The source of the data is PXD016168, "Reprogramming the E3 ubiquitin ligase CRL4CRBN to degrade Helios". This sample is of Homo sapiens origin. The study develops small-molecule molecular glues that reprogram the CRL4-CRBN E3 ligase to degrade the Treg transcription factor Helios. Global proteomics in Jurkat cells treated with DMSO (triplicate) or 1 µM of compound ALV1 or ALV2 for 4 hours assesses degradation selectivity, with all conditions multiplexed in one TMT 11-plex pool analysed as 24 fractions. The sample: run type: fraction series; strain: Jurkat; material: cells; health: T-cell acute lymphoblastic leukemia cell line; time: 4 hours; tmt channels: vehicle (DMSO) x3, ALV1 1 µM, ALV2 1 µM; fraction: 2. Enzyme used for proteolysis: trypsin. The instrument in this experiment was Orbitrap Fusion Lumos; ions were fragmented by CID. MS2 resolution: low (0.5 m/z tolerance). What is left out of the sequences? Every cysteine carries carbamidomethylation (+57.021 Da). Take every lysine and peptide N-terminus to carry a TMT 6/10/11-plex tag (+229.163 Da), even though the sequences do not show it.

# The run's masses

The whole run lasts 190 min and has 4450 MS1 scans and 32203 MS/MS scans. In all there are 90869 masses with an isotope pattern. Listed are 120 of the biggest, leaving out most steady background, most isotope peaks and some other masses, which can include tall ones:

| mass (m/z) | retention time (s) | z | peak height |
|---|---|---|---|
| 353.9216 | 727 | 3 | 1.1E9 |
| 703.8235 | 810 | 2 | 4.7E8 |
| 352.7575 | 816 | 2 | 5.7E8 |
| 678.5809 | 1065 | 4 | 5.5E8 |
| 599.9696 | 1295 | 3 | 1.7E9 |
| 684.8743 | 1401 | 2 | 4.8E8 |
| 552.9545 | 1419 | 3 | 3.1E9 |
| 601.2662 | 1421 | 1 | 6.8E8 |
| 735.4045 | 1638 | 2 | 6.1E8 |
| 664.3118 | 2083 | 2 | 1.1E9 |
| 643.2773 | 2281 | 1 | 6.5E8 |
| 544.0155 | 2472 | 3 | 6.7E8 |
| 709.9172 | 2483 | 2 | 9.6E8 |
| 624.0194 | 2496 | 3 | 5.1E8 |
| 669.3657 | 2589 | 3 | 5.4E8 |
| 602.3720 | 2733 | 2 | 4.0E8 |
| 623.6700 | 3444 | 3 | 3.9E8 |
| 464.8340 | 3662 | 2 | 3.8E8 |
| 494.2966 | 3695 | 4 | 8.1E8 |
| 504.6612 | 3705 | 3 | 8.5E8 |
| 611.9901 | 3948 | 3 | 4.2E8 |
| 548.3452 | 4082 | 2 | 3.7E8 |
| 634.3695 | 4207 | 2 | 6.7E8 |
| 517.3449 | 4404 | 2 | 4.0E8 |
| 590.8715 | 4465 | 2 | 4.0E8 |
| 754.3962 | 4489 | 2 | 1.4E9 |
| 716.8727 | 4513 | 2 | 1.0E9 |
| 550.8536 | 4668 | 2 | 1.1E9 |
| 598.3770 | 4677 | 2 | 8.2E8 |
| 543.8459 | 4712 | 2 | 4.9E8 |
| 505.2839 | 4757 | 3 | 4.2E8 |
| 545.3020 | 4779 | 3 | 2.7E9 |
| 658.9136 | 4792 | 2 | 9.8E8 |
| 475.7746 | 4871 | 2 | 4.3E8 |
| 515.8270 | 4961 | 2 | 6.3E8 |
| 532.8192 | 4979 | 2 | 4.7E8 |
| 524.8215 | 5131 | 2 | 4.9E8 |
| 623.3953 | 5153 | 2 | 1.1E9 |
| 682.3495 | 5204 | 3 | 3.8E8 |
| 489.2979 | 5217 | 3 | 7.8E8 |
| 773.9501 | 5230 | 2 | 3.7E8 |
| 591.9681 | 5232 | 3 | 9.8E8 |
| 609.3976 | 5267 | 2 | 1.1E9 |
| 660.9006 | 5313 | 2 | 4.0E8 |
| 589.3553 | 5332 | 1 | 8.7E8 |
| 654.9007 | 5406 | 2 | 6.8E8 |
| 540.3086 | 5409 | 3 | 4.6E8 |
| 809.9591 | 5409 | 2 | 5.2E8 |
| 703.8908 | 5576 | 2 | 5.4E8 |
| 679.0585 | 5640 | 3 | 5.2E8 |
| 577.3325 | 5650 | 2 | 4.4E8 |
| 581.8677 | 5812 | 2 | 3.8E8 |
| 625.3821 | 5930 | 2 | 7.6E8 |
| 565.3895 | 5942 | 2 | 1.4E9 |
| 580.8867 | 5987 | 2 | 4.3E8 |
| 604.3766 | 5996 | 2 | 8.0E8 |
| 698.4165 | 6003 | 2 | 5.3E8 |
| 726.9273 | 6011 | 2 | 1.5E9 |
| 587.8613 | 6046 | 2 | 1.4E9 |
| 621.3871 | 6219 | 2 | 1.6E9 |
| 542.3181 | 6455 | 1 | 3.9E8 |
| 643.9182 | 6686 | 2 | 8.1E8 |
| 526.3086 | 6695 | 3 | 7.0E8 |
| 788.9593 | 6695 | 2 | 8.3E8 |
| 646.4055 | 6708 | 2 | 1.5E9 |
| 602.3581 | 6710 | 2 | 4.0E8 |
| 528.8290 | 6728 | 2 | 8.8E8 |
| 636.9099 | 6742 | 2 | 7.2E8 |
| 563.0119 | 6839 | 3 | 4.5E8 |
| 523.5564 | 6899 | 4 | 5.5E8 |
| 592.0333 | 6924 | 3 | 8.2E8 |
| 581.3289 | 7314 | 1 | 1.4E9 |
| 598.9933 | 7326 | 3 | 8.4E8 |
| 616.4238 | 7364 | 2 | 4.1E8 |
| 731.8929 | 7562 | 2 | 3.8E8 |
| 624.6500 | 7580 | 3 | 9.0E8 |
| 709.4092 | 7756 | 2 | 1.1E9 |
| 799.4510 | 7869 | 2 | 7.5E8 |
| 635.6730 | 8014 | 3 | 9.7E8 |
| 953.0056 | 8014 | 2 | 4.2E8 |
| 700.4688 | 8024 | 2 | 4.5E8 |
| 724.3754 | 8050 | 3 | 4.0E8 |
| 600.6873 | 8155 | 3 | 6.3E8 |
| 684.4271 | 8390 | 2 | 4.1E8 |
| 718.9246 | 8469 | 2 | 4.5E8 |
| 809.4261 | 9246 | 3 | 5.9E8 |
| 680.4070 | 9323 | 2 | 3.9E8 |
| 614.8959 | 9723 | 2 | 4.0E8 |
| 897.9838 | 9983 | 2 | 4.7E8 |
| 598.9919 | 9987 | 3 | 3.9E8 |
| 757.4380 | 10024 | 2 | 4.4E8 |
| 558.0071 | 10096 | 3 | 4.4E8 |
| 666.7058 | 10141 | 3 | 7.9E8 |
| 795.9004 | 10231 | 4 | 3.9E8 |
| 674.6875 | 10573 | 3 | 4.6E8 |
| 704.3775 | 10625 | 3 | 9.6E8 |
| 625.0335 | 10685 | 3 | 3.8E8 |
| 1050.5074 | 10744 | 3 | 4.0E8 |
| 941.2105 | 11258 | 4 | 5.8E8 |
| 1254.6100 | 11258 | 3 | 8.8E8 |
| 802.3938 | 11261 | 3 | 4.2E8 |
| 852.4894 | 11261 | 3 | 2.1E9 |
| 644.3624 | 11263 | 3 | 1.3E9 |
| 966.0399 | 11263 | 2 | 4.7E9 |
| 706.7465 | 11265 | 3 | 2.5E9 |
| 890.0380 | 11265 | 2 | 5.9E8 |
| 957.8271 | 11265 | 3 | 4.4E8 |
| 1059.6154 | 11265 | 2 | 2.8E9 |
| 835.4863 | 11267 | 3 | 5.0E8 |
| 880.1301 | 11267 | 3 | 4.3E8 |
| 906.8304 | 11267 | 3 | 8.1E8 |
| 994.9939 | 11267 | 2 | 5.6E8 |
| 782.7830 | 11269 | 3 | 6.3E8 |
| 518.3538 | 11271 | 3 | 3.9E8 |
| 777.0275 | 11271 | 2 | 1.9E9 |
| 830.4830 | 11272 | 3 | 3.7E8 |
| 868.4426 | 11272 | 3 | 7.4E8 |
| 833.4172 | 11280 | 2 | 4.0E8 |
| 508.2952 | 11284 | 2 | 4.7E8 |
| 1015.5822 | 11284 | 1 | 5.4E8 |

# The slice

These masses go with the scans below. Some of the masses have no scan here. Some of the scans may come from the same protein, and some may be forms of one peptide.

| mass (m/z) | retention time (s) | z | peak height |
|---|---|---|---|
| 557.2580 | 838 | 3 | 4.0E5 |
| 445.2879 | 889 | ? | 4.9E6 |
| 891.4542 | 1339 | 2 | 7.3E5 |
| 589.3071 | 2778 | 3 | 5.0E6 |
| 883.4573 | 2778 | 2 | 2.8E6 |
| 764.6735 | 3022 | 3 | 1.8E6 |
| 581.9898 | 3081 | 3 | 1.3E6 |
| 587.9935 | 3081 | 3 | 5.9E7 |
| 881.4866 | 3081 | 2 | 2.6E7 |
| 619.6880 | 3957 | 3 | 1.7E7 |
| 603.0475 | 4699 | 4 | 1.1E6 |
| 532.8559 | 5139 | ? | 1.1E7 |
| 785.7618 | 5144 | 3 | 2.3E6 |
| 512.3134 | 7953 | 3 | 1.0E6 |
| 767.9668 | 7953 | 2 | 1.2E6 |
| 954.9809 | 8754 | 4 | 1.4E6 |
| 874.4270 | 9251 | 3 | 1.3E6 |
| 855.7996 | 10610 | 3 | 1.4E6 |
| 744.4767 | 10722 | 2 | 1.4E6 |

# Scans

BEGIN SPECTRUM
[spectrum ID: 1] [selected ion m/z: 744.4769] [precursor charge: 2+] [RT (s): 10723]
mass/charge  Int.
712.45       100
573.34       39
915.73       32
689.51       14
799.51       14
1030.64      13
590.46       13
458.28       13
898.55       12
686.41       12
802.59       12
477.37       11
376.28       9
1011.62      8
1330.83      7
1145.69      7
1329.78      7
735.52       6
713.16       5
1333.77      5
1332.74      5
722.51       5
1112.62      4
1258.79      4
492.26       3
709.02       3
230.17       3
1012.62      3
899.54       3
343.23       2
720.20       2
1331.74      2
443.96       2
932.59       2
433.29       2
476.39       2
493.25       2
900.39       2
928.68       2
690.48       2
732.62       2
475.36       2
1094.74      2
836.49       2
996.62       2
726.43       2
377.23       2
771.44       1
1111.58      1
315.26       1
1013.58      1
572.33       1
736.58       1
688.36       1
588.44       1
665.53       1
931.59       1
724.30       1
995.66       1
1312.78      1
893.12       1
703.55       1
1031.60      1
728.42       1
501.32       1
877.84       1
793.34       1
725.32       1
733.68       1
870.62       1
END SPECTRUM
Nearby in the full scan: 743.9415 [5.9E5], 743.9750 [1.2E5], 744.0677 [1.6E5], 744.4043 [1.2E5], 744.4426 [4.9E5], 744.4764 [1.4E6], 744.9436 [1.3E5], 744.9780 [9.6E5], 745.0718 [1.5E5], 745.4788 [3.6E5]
Rank 1: LDDIIVLTK (confidence 99%)
Labelled peaks: {"343.23": "b1", "376.28": "y1", "377.23": "y1 13C", "458.28": "b2", "477.37": "y2", "573.34": "b3", "590.46": "y3", "686.41": "b4", "689.51": "y4", "690.48": "y4 13C", "735.52": "precursor-H2O(2+)", "799.51": "b5", "802.59": "y5", "898.55": "b6", "899.54": "b6 13C", "915.73": "y6", "1011.62": "b7", "1030.64": "y7", "1031.60": "y7 13C", "1112.62": "b8", "1145.69": "y8"}

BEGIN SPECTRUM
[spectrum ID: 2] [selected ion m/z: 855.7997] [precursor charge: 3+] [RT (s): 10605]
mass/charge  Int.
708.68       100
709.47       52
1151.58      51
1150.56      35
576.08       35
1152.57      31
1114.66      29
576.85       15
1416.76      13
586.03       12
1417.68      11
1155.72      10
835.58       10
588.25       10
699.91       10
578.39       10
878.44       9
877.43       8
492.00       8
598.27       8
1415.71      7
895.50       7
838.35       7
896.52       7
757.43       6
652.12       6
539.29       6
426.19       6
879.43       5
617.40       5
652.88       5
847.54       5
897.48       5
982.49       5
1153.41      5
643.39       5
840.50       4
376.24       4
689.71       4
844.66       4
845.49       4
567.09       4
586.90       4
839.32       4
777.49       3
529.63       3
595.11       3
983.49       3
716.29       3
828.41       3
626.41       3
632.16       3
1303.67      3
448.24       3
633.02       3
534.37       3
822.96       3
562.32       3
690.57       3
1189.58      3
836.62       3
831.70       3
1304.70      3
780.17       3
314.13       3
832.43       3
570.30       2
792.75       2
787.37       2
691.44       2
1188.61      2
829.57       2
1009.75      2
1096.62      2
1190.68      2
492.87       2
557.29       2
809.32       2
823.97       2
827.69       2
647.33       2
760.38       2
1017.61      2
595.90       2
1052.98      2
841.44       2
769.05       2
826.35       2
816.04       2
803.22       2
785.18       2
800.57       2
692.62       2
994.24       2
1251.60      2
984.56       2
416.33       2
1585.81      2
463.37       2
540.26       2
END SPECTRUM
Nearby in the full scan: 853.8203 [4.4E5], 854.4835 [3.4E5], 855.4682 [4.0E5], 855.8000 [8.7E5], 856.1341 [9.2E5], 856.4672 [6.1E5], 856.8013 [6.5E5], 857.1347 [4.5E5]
Rank 1: SVLCSTPTINIPASPFM[Oxidation]QK (confidence 99%)
Labelled peaks: {"376.24": "y1", "416.33": "b2", "492.00": "y6(2+)", "576.08": "y8(2+)", "586.03": "b9-H2O(2+)", "708.68": "b11(2+)", "877.43": "b6", "878.44": "y5-NH3", "879.43": "y5-NH3 13C", "982.49": "y6", "983.49": "y6 13C", "1150.56": "y8", "1188.61": "b9", "1415.71": "b11"}

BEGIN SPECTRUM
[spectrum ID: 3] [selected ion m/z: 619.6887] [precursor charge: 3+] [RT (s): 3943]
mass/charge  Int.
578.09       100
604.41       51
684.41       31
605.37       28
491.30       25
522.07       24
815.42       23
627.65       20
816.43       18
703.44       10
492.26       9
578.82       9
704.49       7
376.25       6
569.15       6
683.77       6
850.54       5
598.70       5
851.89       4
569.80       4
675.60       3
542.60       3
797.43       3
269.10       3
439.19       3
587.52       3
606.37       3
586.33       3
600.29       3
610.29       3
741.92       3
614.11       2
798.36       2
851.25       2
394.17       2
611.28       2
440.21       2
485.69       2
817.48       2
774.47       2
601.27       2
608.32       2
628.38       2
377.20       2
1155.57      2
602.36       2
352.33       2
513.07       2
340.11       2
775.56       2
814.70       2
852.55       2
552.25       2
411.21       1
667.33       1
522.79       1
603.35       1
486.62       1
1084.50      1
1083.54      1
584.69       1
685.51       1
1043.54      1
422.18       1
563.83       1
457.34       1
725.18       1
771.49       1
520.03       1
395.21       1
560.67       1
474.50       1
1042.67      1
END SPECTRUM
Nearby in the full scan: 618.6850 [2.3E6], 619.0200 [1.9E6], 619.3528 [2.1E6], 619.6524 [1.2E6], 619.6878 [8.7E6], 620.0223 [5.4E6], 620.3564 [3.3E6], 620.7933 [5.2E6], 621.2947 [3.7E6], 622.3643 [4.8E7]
Rank 1: LQESQPGNAVIDK (confidence 99%)
Labelled peaks: {"376.25": "y1", "377.20": "y1 13C", "491.30": "y2", "492.26": "y2 13C", "522.07": "y8(2+)", "578.09": "b9(2+)", "600.29": "b3", "604.41": "y3", "627.65": "b10(2+)", "683.77": "b11(2+)", "703.44": "y4", "774.47": "y5", "797.43": "b5-H2O", "815.42": "b5", "1083.54": "b8"}

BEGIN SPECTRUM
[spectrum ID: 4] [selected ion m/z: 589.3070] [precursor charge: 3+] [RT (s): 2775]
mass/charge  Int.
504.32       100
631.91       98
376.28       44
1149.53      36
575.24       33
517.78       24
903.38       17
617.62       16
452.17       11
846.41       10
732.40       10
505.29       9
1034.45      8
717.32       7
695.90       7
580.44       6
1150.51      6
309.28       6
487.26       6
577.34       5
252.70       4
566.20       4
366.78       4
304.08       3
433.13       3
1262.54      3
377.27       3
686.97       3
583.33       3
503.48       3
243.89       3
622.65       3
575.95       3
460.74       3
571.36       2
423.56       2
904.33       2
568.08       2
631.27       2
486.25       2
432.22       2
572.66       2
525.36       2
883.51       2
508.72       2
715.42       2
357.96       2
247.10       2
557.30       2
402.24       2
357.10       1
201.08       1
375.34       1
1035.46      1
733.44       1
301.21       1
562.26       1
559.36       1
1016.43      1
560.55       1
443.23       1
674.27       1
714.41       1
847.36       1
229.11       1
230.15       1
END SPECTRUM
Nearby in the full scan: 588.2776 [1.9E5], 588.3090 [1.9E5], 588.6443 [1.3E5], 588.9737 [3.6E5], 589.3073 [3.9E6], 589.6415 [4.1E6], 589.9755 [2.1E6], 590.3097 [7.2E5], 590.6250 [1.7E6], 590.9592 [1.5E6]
Rank 1: ATGEEEGMDIQK (confidence 99%)
Labelled peaks: {"252.70": "y2(2+)", "309.28": "y3(2+)", "366.78": "y4(2+)", "376.28": "y1", "377.27": "y1 13C", "452.17": "b7(2+)", "460.74": "y6(2+)", "487.26": "y2-NH3", "504.32": "y2", "505.29": "y2 13C", "517.78": "b8(2+)", "566.20": "b9-H2O(2+)", "575.24": "b9(2+)", "583.33": "precursor-H2O(3+)", "631.91": "b10(2+)", "686.97": "b11-H2O(2+)", "695.90": "b11(2+)", "717.32": "b5", "732.40": "y4", "733.44": "y4 13C", "846.41": "b6", "847.36": "b6 13C", "903.38": "b7", "904.33": "b7 13C", "1034.45": "b8", "1035.46": "b8 13C", "1149.53": "b9", "1150.51": "b9 13C", "1262.54": "b10"}

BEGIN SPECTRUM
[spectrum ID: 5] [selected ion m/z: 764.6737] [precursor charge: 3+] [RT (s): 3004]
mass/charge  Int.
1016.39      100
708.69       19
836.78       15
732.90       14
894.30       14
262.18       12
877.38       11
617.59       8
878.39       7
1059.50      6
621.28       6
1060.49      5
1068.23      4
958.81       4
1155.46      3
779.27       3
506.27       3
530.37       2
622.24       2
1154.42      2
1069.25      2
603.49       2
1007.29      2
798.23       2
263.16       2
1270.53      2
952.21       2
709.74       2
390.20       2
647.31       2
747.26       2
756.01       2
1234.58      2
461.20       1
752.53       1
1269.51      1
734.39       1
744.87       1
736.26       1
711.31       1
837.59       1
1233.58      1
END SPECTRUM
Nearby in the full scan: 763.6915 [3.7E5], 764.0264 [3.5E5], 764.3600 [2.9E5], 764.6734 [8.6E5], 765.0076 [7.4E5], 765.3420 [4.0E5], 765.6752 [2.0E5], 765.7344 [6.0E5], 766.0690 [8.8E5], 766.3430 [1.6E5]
Rank 1: CAWDDLSRPPEDDEDSR (confidence 99%)
Labelled peaks: {"262.18": "y2", "390.20": "b1", "506.27": "y4", "530.37": "y9(2+)", "617.59": "b8(2+)", "621.28": "y5", "622.24": "y5 13C", "647.31": "b3", "708.69": "y12(2+)", "736.26": "y6", "836.78": "b12(2+)", "877.38": "b5", "878.39": "b5 13C", "894.30": "b13(2+)", "1016.39": "b15(2+)", "1233.58": "b8"}

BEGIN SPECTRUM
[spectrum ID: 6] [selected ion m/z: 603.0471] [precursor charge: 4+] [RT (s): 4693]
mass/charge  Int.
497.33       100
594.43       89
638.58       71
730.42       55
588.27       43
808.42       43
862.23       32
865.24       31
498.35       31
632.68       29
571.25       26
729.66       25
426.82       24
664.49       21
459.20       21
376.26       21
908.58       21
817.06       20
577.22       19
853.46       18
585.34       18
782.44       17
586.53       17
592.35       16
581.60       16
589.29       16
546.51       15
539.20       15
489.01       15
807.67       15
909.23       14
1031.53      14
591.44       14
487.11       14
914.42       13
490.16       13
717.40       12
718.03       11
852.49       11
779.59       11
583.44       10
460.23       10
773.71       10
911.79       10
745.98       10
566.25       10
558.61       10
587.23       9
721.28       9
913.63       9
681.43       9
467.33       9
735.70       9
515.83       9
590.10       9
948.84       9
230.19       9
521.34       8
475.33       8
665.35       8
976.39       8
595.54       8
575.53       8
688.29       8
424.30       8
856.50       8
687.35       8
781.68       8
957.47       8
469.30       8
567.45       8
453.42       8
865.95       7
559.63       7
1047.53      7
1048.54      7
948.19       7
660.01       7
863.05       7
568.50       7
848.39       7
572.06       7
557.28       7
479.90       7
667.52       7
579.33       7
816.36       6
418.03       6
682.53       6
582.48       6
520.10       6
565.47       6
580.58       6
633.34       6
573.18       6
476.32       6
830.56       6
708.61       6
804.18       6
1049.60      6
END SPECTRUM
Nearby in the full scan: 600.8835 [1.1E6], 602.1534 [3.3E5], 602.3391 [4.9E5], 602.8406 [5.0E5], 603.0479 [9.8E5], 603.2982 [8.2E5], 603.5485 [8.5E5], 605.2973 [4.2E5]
Rank 1: GPLPSNGVMHVDECVEFHR (confidence 99%)
Labelled peaks: {"424.30": "y6(2+)", "459.20": "y3", "469.30": "a3", "497.33": "b3", "498.35": "b3 13C", "588.27": "y4", "589.29": "y4 13C", "594.43": "b4", "595.54": "b4 13C", "638.58": "y16(3+)", "660.01": "b11(2+)", "664.49": "y10(2+)", "681.43": "b5", "687.35": "y5", "717.40": "b12(2+)", "779.59": "y12(2+)", "852.49": "b7", "862.23": "b14(2+)", "865.24": "y14(2+)", "908.58": "y15(2+)", "976.39": "y7"}

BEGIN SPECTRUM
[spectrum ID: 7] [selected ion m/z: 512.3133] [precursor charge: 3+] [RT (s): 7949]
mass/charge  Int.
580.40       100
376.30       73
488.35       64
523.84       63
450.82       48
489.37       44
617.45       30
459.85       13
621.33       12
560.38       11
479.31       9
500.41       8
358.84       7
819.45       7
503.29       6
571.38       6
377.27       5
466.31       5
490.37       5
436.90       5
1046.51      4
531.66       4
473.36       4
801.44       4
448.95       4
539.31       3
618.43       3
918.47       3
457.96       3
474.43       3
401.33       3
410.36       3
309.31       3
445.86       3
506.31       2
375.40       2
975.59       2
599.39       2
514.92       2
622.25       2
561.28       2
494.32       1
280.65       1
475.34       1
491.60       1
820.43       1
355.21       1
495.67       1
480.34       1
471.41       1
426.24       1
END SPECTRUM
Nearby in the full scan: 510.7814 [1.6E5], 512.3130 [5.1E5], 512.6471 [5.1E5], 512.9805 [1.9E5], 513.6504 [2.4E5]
Rank 1: DYLPTVGALK (confidence 99%)
Labelled peaks: {"309.31": "y4(2+)", "358.84": "y5(2+)", "376.30": "y1", "377.27": "y1 13C", "410.36": "b5(2+)", "448.95": "y7-H2O(2+)", "450.82": "b6-H2O(2+)", "457.96": "y7(2+)", "459.85": "b6(2+)", "479.31": "b7-H2O(2+)", "488.35": "b7(2+)", "489.37": "y2", "490.37": "y2 13C", "523.84": "b8(2+)", "560.38": "y3", "561.28": "y3 13C", "571.38": "b9-H2O(2+)", "580.40": "b9(2+)", "617.45": "y4", "618.43": "y4 13C", "621.33": "b3", "622.25": "b3 13C", "801.44": "b5-H2O", "819.45": "b5", "820.43": "b5 13C", "918.47": "b6", "975.59": "b7", "1046.51": "b8"}

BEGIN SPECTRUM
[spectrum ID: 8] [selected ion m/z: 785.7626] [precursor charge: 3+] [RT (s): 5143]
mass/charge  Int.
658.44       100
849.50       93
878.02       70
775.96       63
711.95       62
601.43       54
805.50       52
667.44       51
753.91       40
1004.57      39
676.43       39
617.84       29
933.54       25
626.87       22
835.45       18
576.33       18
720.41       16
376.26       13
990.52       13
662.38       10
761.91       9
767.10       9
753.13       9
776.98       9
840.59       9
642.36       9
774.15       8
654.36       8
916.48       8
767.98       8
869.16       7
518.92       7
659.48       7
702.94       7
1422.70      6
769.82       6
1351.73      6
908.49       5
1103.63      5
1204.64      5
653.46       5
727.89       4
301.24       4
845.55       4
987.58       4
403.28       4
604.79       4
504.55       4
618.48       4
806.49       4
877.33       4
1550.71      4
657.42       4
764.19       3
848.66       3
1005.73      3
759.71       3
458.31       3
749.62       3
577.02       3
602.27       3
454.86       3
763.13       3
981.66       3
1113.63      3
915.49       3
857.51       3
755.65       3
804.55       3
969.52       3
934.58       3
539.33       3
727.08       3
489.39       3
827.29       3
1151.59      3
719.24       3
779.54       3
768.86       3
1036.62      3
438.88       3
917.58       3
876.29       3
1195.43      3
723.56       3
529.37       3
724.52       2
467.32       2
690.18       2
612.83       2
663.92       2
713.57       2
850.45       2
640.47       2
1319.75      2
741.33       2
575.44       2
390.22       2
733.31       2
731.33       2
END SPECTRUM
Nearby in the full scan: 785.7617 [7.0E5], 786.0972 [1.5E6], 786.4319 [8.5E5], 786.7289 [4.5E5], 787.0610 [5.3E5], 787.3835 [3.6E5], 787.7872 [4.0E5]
Rank 1: EGLIHEQDTVAQFGPQK (confidence 99%)
Labelled peaks: {"376.26": "y1", "529.37": "b3", "576.33": "b8(2+)", "601.43": "y3", "602.27": "y3 13C", "617.84": "b9-H2O(2+)", "626.87": "b9(2+)", "642.36": "b4", "658.44": "y4", "659.48": "y4 13C", "667.44": "b10-H2O(2+)", "676.43": "b10(2+)", "711.95": "b11(2+)", "767.10": "b12-H2O(2+)", "775.96": "b12(2+)", "779.54": "b5", "805.50": "y5", "806.49": "y5 13C", "840.59": "b13-H2O(2+)", "849.50": "b13(2+)", "857.51": "y13(2+)", "878.02": "b14(2+)", "908.49": "b6", "915.49": "y6-H2O", "916.48": "y6-NH3", "917.58": "y6-NH3 13C", "933.54": "y6", "934.58": "y6 13C", "987.58": "y7-NH3", "1004.57": "y7", "1005.73": "y7 13C", "1036.62": "b7", "1103.63": "y8", "1151.59": "b8", "1204.64": "y9", "1319.75": "y10", "1351.73": "b10", "1422.70": "b11"}

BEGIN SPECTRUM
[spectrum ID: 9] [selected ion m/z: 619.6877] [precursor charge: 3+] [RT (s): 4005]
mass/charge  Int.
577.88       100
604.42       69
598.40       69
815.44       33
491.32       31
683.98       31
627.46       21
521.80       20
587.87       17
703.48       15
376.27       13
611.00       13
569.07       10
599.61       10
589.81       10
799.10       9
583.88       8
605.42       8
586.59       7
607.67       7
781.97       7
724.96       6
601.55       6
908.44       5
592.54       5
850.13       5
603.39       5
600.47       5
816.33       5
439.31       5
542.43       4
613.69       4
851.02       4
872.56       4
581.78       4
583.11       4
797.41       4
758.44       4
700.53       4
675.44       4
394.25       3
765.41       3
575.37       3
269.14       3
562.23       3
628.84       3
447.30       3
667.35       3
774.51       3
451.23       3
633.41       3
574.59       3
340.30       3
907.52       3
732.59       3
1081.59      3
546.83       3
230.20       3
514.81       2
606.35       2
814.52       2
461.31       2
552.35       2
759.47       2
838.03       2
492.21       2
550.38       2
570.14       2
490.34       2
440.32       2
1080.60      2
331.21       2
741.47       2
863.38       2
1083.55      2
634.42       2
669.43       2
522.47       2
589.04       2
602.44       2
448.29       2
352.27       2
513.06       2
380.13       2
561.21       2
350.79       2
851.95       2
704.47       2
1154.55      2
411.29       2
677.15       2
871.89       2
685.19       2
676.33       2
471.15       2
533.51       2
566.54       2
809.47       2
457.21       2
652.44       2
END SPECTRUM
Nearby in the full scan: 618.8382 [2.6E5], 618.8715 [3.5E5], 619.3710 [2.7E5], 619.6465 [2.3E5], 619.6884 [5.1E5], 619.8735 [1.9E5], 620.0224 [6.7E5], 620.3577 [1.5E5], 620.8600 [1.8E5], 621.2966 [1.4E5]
The same precursor as scan 3. Recurring here: scan 3's b10(2+), b11(2+), y1, y2, y3, y4, y5 and y8(2+).
Rank 1: LQESQPGNAVIDK (confidence 99%)
Labelled peaks: {"376.27": "y1", "491.32": "y2", "492.21": "y2 13C", "521.80": "y8(2+)", "569.07": "b9-H2O(2+)", "577.88": "b9(2+)", "604.42": "y3", "605.42": "y3 13C", "627.46": "b10(2+)", "669.43": "b4-H2O", "683.98": "b11(2+)", "703.48": "y4", "704.47": "y4 13C", "774.51": "y5", "797.41": "b5-H2O", "815.44": "b5", "816.33": "b5 13C", "1083.55": "b8", "1154.55": "b9"}

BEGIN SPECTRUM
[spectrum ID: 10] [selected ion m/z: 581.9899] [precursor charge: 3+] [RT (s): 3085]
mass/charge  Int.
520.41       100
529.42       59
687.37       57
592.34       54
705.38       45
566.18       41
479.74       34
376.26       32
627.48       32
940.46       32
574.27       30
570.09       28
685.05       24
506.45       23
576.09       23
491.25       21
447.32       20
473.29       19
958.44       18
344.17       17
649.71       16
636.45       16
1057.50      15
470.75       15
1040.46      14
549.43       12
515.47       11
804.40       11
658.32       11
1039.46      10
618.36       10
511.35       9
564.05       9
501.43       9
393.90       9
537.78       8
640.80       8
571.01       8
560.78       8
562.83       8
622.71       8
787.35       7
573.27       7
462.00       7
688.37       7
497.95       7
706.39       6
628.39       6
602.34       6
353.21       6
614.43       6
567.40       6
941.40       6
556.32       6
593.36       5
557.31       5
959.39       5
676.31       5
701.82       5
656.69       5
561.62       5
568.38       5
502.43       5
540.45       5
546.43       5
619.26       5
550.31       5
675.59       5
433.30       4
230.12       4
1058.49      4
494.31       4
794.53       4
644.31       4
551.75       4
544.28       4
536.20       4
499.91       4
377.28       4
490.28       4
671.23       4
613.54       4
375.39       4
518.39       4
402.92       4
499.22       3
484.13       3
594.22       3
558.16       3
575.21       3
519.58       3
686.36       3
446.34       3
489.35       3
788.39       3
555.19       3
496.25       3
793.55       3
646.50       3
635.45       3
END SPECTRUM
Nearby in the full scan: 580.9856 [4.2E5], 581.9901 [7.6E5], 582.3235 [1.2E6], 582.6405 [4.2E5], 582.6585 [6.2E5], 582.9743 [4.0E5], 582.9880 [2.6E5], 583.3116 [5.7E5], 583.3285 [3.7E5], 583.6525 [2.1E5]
Rank 1: unassigned

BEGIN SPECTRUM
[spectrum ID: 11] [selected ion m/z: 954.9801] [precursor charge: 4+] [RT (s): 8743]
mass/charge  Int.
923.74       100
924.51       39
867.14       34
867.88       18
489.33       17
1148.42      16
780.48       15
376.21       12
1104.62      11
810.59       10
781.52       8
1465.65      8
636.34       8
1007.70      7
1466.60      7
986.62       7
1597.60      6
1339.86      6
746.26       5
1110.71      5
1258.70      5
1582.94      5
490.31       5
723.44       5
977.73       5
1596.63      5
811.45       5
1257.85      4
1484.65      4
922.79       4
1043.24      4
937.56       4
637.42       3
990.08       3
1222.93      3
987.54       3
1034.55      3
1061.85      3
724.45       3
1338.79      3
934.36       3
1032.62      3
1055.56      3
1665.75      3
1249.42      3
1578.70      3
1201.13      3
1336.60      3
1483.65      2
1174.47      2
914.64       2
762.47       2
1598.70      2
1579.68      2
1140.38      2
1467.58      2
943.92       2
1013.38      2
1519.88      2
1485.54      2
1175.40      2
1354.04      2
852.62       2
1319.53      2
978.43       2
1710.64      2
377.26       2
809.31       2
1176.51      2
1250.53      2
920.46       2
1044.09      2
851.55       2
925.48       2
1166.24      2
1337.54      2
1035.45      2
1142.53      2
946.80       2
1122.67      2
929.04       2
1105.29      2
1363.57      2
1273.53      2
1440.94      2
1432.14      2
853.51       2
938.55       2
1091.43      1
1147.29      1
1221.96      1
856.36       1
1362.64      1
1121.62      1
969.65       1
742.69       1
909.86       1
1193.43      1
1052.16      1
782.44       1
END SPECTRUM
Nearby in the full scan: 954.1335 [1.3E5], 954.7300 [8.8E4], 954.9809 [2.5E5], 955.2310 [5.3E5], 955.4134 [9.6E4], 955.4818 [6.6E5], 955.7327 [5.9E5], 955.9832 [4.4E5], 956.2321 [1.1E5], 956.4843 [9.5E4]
Rank 1: HSSVQYSSEQQEILPANDSLAYSDSAGSFLK (confidence 99%)
Labelled peaks: {"376.21": "y1", "377.26": "y1 13C", "489.33": "y2", "490.31": "y2 13C", "636.34": "y3", "637.42": "y3 13C", "723.44": "y4", "762.47": "y5-H2O", "780.48": "y5", "781.52": "y5 13C", "810.59": "b12(2+)", "867.14": "b13(2+)", "923.74": "b14(2+)", "986.62": "y17(2+)", "1007.70": "b16(2+)", "1043.24": "y18(2+)", "1483.65": "b25(2+)"}

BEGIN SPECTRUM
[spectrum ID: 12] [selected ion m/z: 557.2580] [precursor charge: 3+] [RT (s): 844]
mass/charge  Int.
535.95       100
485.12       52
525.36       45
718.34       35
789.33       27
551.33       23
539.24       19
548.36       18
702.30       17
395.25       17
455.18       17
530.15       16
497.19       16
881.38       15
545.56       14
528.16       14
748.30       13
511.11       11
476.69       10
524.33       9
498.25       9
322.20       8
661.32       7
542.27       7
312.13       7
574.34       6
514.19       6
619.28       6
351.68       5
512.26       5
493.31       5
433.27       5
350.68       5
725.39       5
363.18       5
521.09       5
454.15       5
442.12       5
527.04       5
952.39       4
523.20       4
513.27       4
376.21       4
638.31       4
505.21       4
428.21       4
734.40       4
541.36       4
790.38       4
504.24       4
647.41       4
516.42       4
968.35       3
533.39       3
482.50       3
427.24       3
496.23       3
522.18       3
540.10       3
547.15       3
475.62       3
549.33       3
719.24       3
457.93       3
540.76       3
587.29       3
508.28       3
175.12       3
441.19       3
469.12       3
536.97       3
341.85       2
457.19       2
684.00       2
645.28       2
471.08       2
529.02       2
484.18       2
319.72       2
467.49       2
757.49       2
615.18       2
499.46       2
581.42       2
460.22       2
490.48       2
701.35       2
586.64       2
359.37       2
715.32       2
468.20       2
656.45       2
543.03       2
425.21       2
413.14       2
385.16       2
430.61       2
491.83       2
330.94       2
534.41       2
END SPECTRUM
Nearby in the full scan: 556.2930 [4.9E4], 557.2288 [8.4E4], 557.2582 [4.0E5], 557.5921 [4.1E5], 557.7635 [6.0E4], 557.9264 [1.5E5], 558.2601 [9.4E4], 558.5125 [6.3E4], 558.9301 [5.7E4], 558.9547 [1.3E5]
Rank 1: ETNSGYSGM[Oxidation]WHR (confidence 99%)
Labelled peaks: {"175.12": "y1", "312.13": "y2", "395.25": "y6(2+)", "460.22": "b2", "476.69": "y7(2+)", "485.12": "b7(2+)", "498.25": "y3", "551.33": "precursor-H2O(3+)", "574.34": "b3", "645.28": "y4", "661.32": "b4", "701.35": "b5-NH3", "702.30": "y5", "718.34": "b5", "719.24": "b5 13C", "748.30": "b11(2+)", "789.33": "y6", "790.38": "y6 13C", "881.38": "b6", "952.39": "y7", "968.35": "b7"}

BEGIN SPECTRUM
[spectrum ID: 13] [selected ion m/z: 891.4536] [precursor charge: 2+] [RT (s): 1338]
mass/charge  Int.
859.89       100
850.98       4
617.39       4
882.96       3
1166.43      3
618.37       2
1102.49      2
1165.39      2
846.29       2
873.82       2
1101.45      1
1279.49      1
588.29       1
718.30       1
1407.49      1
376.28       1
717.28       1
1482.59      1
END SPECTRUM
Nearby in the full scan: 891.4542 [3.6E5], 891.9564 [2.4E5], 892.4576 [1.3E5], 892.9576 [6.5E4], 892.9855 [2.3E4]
Relative to scan 4, the neutral mass is about 15.99 Da heavier. The peaks in common include that scan's b5, b6 and y1. Moved by the same mass: that scan's b9 to 1165.39.
Rank 1: ATGEEEGM[Oxidation]DIQK (confidence 90%)
Labelled peaks: {"376.28": "y1", "588.29": "b4", "617.39": "y3", "717.28": "b5", "846.29": "b6", "1165.39": "b9"}

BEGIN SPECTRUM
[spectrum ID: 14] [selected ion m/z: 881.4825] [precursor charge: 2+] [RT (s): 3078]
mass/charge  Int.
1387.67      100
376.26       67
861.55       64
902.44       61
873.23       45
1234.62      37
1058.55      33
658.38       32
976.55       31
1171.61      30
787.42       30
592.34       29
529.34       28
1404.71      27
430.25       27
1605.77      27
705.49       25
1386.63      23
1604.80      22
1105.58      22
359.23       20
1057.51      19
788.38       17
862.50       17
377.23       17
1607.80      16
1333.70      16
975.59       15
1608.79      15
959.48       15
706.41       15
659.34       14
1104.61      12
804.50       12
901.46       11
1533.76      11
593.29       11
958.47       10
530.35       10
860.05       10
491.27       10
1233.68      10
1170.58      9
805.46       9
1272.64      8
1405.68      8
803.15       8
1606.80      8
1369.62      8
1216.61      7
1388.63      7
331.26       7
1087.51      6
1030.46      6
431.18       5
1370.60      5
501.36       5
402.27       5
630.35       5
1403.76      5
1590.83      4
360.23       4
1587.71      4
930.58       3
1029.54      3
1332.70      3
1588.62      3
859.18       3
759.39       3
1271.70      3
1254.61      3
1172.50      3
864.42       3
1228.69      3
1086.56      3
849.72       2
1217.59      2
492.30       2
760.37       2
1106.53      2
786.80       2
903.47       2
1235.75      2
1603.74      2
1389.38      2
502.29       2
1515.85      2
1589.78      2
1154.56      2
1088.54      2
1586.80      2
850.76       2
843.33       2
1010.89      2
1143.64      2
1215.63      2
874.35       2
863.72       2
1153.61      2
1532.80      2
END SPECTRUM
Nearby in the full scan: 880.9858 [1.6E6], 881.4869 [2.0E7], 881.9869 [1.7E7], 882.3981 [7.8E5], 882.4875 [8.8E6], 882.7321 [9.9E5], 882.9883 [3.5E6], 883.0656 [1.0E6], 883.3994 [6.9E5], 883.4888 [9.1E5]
Rank 1: EAVEENGVITDK (confidence 99%)
Labelled peaks: {"331.26": "a1", "359.23": "b1", "360.23": "b1 13C", "376.26": "y1", "377.23": "y1 13C", "402.27": "a2", "430.25": "b2", "431.18": "b2 13C", "491.27": "y2", "492.30": "y2 13C", "501.36": "a3", "529.34": "b3", "530.35": "b3 13C", "592.34": "y3", "593.29": "y3 13C", "630.35": "a4", "658.38": "b4", "659.34": "b4 13C", "705.49": "y4", "706.41": "y4 13C", "759.39": "a5", "787.42": "b5", "788.38": "b5 13C", "804.50": "y5", "861.55": "y6", "862.50": "y6 13C", "901.46": "b6", "930.58": "a7", "958.47": "b7", "975.59": "y7", "1029.54": "a8", "1057.51": "b8", "1086.56": "y8-H2O", "1087.51": "y8-NH3", "1088.54": "y8-NH3 13C", "1104.61": "y8", "1153.61": "b9-NH3", "1170.58": "b9", "1215.63": "y9-H2O", "1216.61": "y9-NH3", "1217.59": "y9-NH3 13C", "1233.68": "y9", "1254.61": "b10-NH3", "1271.70": "b10", "1332.70": "y10", "1369.62": "b11-NH3", "1370.60": "b11-NH3 13C", "1386.63": "b11", "1403.76": "y11"}

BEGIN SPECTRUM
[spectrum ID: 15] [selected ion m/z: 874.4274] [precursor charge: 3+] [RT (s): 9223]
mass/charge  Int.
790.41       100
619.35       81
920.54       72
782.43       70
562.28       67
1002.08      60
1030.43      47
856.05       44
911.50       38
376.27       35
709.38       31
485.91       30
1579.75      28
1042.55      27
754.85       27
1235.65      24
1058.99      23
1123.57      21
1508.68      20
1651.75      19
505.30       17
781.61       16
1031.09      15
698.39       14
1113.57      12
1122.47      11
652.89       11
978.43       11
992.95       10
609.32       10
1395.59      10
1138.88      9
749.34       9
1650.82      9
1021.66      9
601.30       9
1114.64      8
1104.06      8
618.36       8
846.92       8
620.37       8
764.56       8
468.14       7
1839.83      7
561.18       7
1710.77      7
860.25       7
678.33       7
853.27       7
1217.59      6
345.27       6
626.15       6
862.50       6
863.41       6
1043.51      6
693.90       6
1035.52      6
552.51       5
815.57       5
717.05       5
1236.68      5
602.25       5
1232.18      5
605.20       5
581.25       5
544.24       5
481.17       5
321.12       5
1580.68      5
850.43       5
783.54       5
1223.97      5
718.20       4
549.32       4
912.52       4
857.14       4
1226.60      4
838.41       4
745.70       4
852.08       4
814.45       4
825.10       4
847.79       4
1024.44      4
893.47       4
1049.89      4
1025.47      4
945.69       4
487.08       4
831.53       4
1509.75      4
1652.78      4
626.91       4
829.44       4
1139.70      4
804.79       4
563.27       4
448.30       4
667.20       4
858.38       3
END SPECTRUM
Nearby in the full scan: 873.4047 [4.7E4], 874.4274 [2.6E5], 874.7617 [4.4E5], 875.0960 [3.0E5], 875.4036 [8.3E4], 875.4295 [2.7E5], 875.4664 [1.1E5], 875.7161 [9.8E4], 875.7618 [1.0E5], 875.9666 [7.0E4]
Rank 1: AFTEANDGSLCLAMEYGGEK (confidence 99%)
Labelled peaks: {"376.27": "y1", "448.30": "b2", "505.30": "y2", "544.24": "y3-H2O", "549.32": "b3", "562.28": "y3", "563.27": "y3 13C", "601.30": "y4-H2O", "609.32": "b10-H2O(2+)", "618.36": "b10(2+)", "619.35": "y4", "620.37": "y4 13C", "678.33": "b4", "693.90": "y10(2+)", "698.39": "b11(2+)", "749.34": "b5", "754.85": "b12(2+)", "781.61": "b13-H2O(2+)", "782.43": "y5", "783.54": "y5 13C", "790.41": "b13(2+)", "846.92": "b14-H2O(2+)", "856.05": "b14(2+)", "893.47": "y6-H2O", "911.50": "y6", "912.52": "y6 13C", "920.54": "b15(2+)", "978.43": "b7", "992.95": "b16-H2O(2+)", "1002.08": "b16(2+)", "1021.66": "b17-H2O(2+)", "1024.44": "y7-H2O", "1030.43": "b17(2+)", "1035.52": "b8", "1042.55": "y7", "1043.51": "y7 13C", "1058.99": "b18(2+)", "1113.57": "y8", "1114.64": "y8 13C", "1122.47": "b9", "1123.57": "b19(2+)", "1217.59": "b10-H2O", "1226.60": "y9", "1235.65": "b10", "1236.68": "b10 13C", "1395.59": "b11", "1508.68": "b12", "1509.75": "b12 13C", "1579.75": "b13", "1580.68": "b13 13C", "1710.77": "b14", "1839.83": "b15"}

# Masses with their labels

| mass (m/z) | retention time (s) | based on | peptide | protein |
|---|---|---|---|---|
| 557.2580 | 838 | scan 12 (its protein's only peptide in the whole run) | ETNSGYSGM[Oxidation]WHR | EXTL2 (rests on one peptide) |
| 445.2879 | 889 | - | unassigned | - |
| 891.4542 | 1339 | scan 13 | ATGEEEGM[Oxidation]DIQK | LTV1 |
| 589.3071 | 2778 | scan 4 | ATGEEEGMDIQK | LTV1 |
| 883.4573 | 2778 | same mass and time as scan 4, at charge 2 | ATGEEEGMDIQK | LTV1 |
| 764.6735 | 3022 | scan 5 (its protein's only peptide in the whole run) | CAWDDLSRPPEDDEDSR | SUFU (rests on one peptide) |
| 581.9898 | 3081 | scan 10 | unassigned | - |
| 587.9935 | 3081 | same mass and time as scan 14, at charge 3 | EAVEENGVITDK | PBK |
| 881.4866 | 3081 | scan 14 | EAVEENGVITDK | PBK |
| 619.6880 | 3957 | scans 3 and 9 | LQESQPGNAVIDK | SDE2 |
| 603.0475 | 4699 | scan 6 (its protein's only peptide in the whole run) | GPLPSNGVMHVDECVEFHR | CYFIP1 (rests on one peptide) |
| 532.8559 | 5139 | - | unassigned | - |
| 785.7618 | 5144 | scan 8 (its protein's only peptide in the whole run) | EGLIHEQDTVAQFGPQK | TUBGCP5 (rests on one peptide) |
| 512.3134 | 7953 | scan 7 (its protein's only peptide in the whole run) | DYLPTVGALK | MTBP (rests on one peptide) |
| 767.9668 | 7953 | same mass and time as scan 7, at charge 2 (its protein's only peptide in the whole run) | DYLPTVGALK | MTBP (rests on one peptide) |
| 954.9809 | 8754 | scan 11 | HSSVQYSSEQQEILPANDSLAYSDSAGSFLK | LYSMD3 |
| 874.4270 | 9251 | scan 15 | AFTEANDGSLCLAMEYGGEK | PBK |
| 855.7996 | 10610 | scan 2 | SVLCSTPTINIPASPFM[Oxidation]QK | PBK |
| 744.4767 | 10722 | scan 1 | LDDIIVLTK | LYSMD3 |

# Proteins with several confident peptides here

- Scans 1 and 11: 2 peptides of LysM and putative peptidoglycan-binding domain-containing protein 3 (LYSMD3, Q7Z3D4). These scans cover residues 59-67 and 132-162 of its 306 residues.
- Scans 2, 14 and 15: 3 peptides of Lymphokine-activated killer T-cell-originated protein kinase (PBK, Q96KB5). These scans cover residues 19-37, 102-121 and 216-227 of its 322 residues.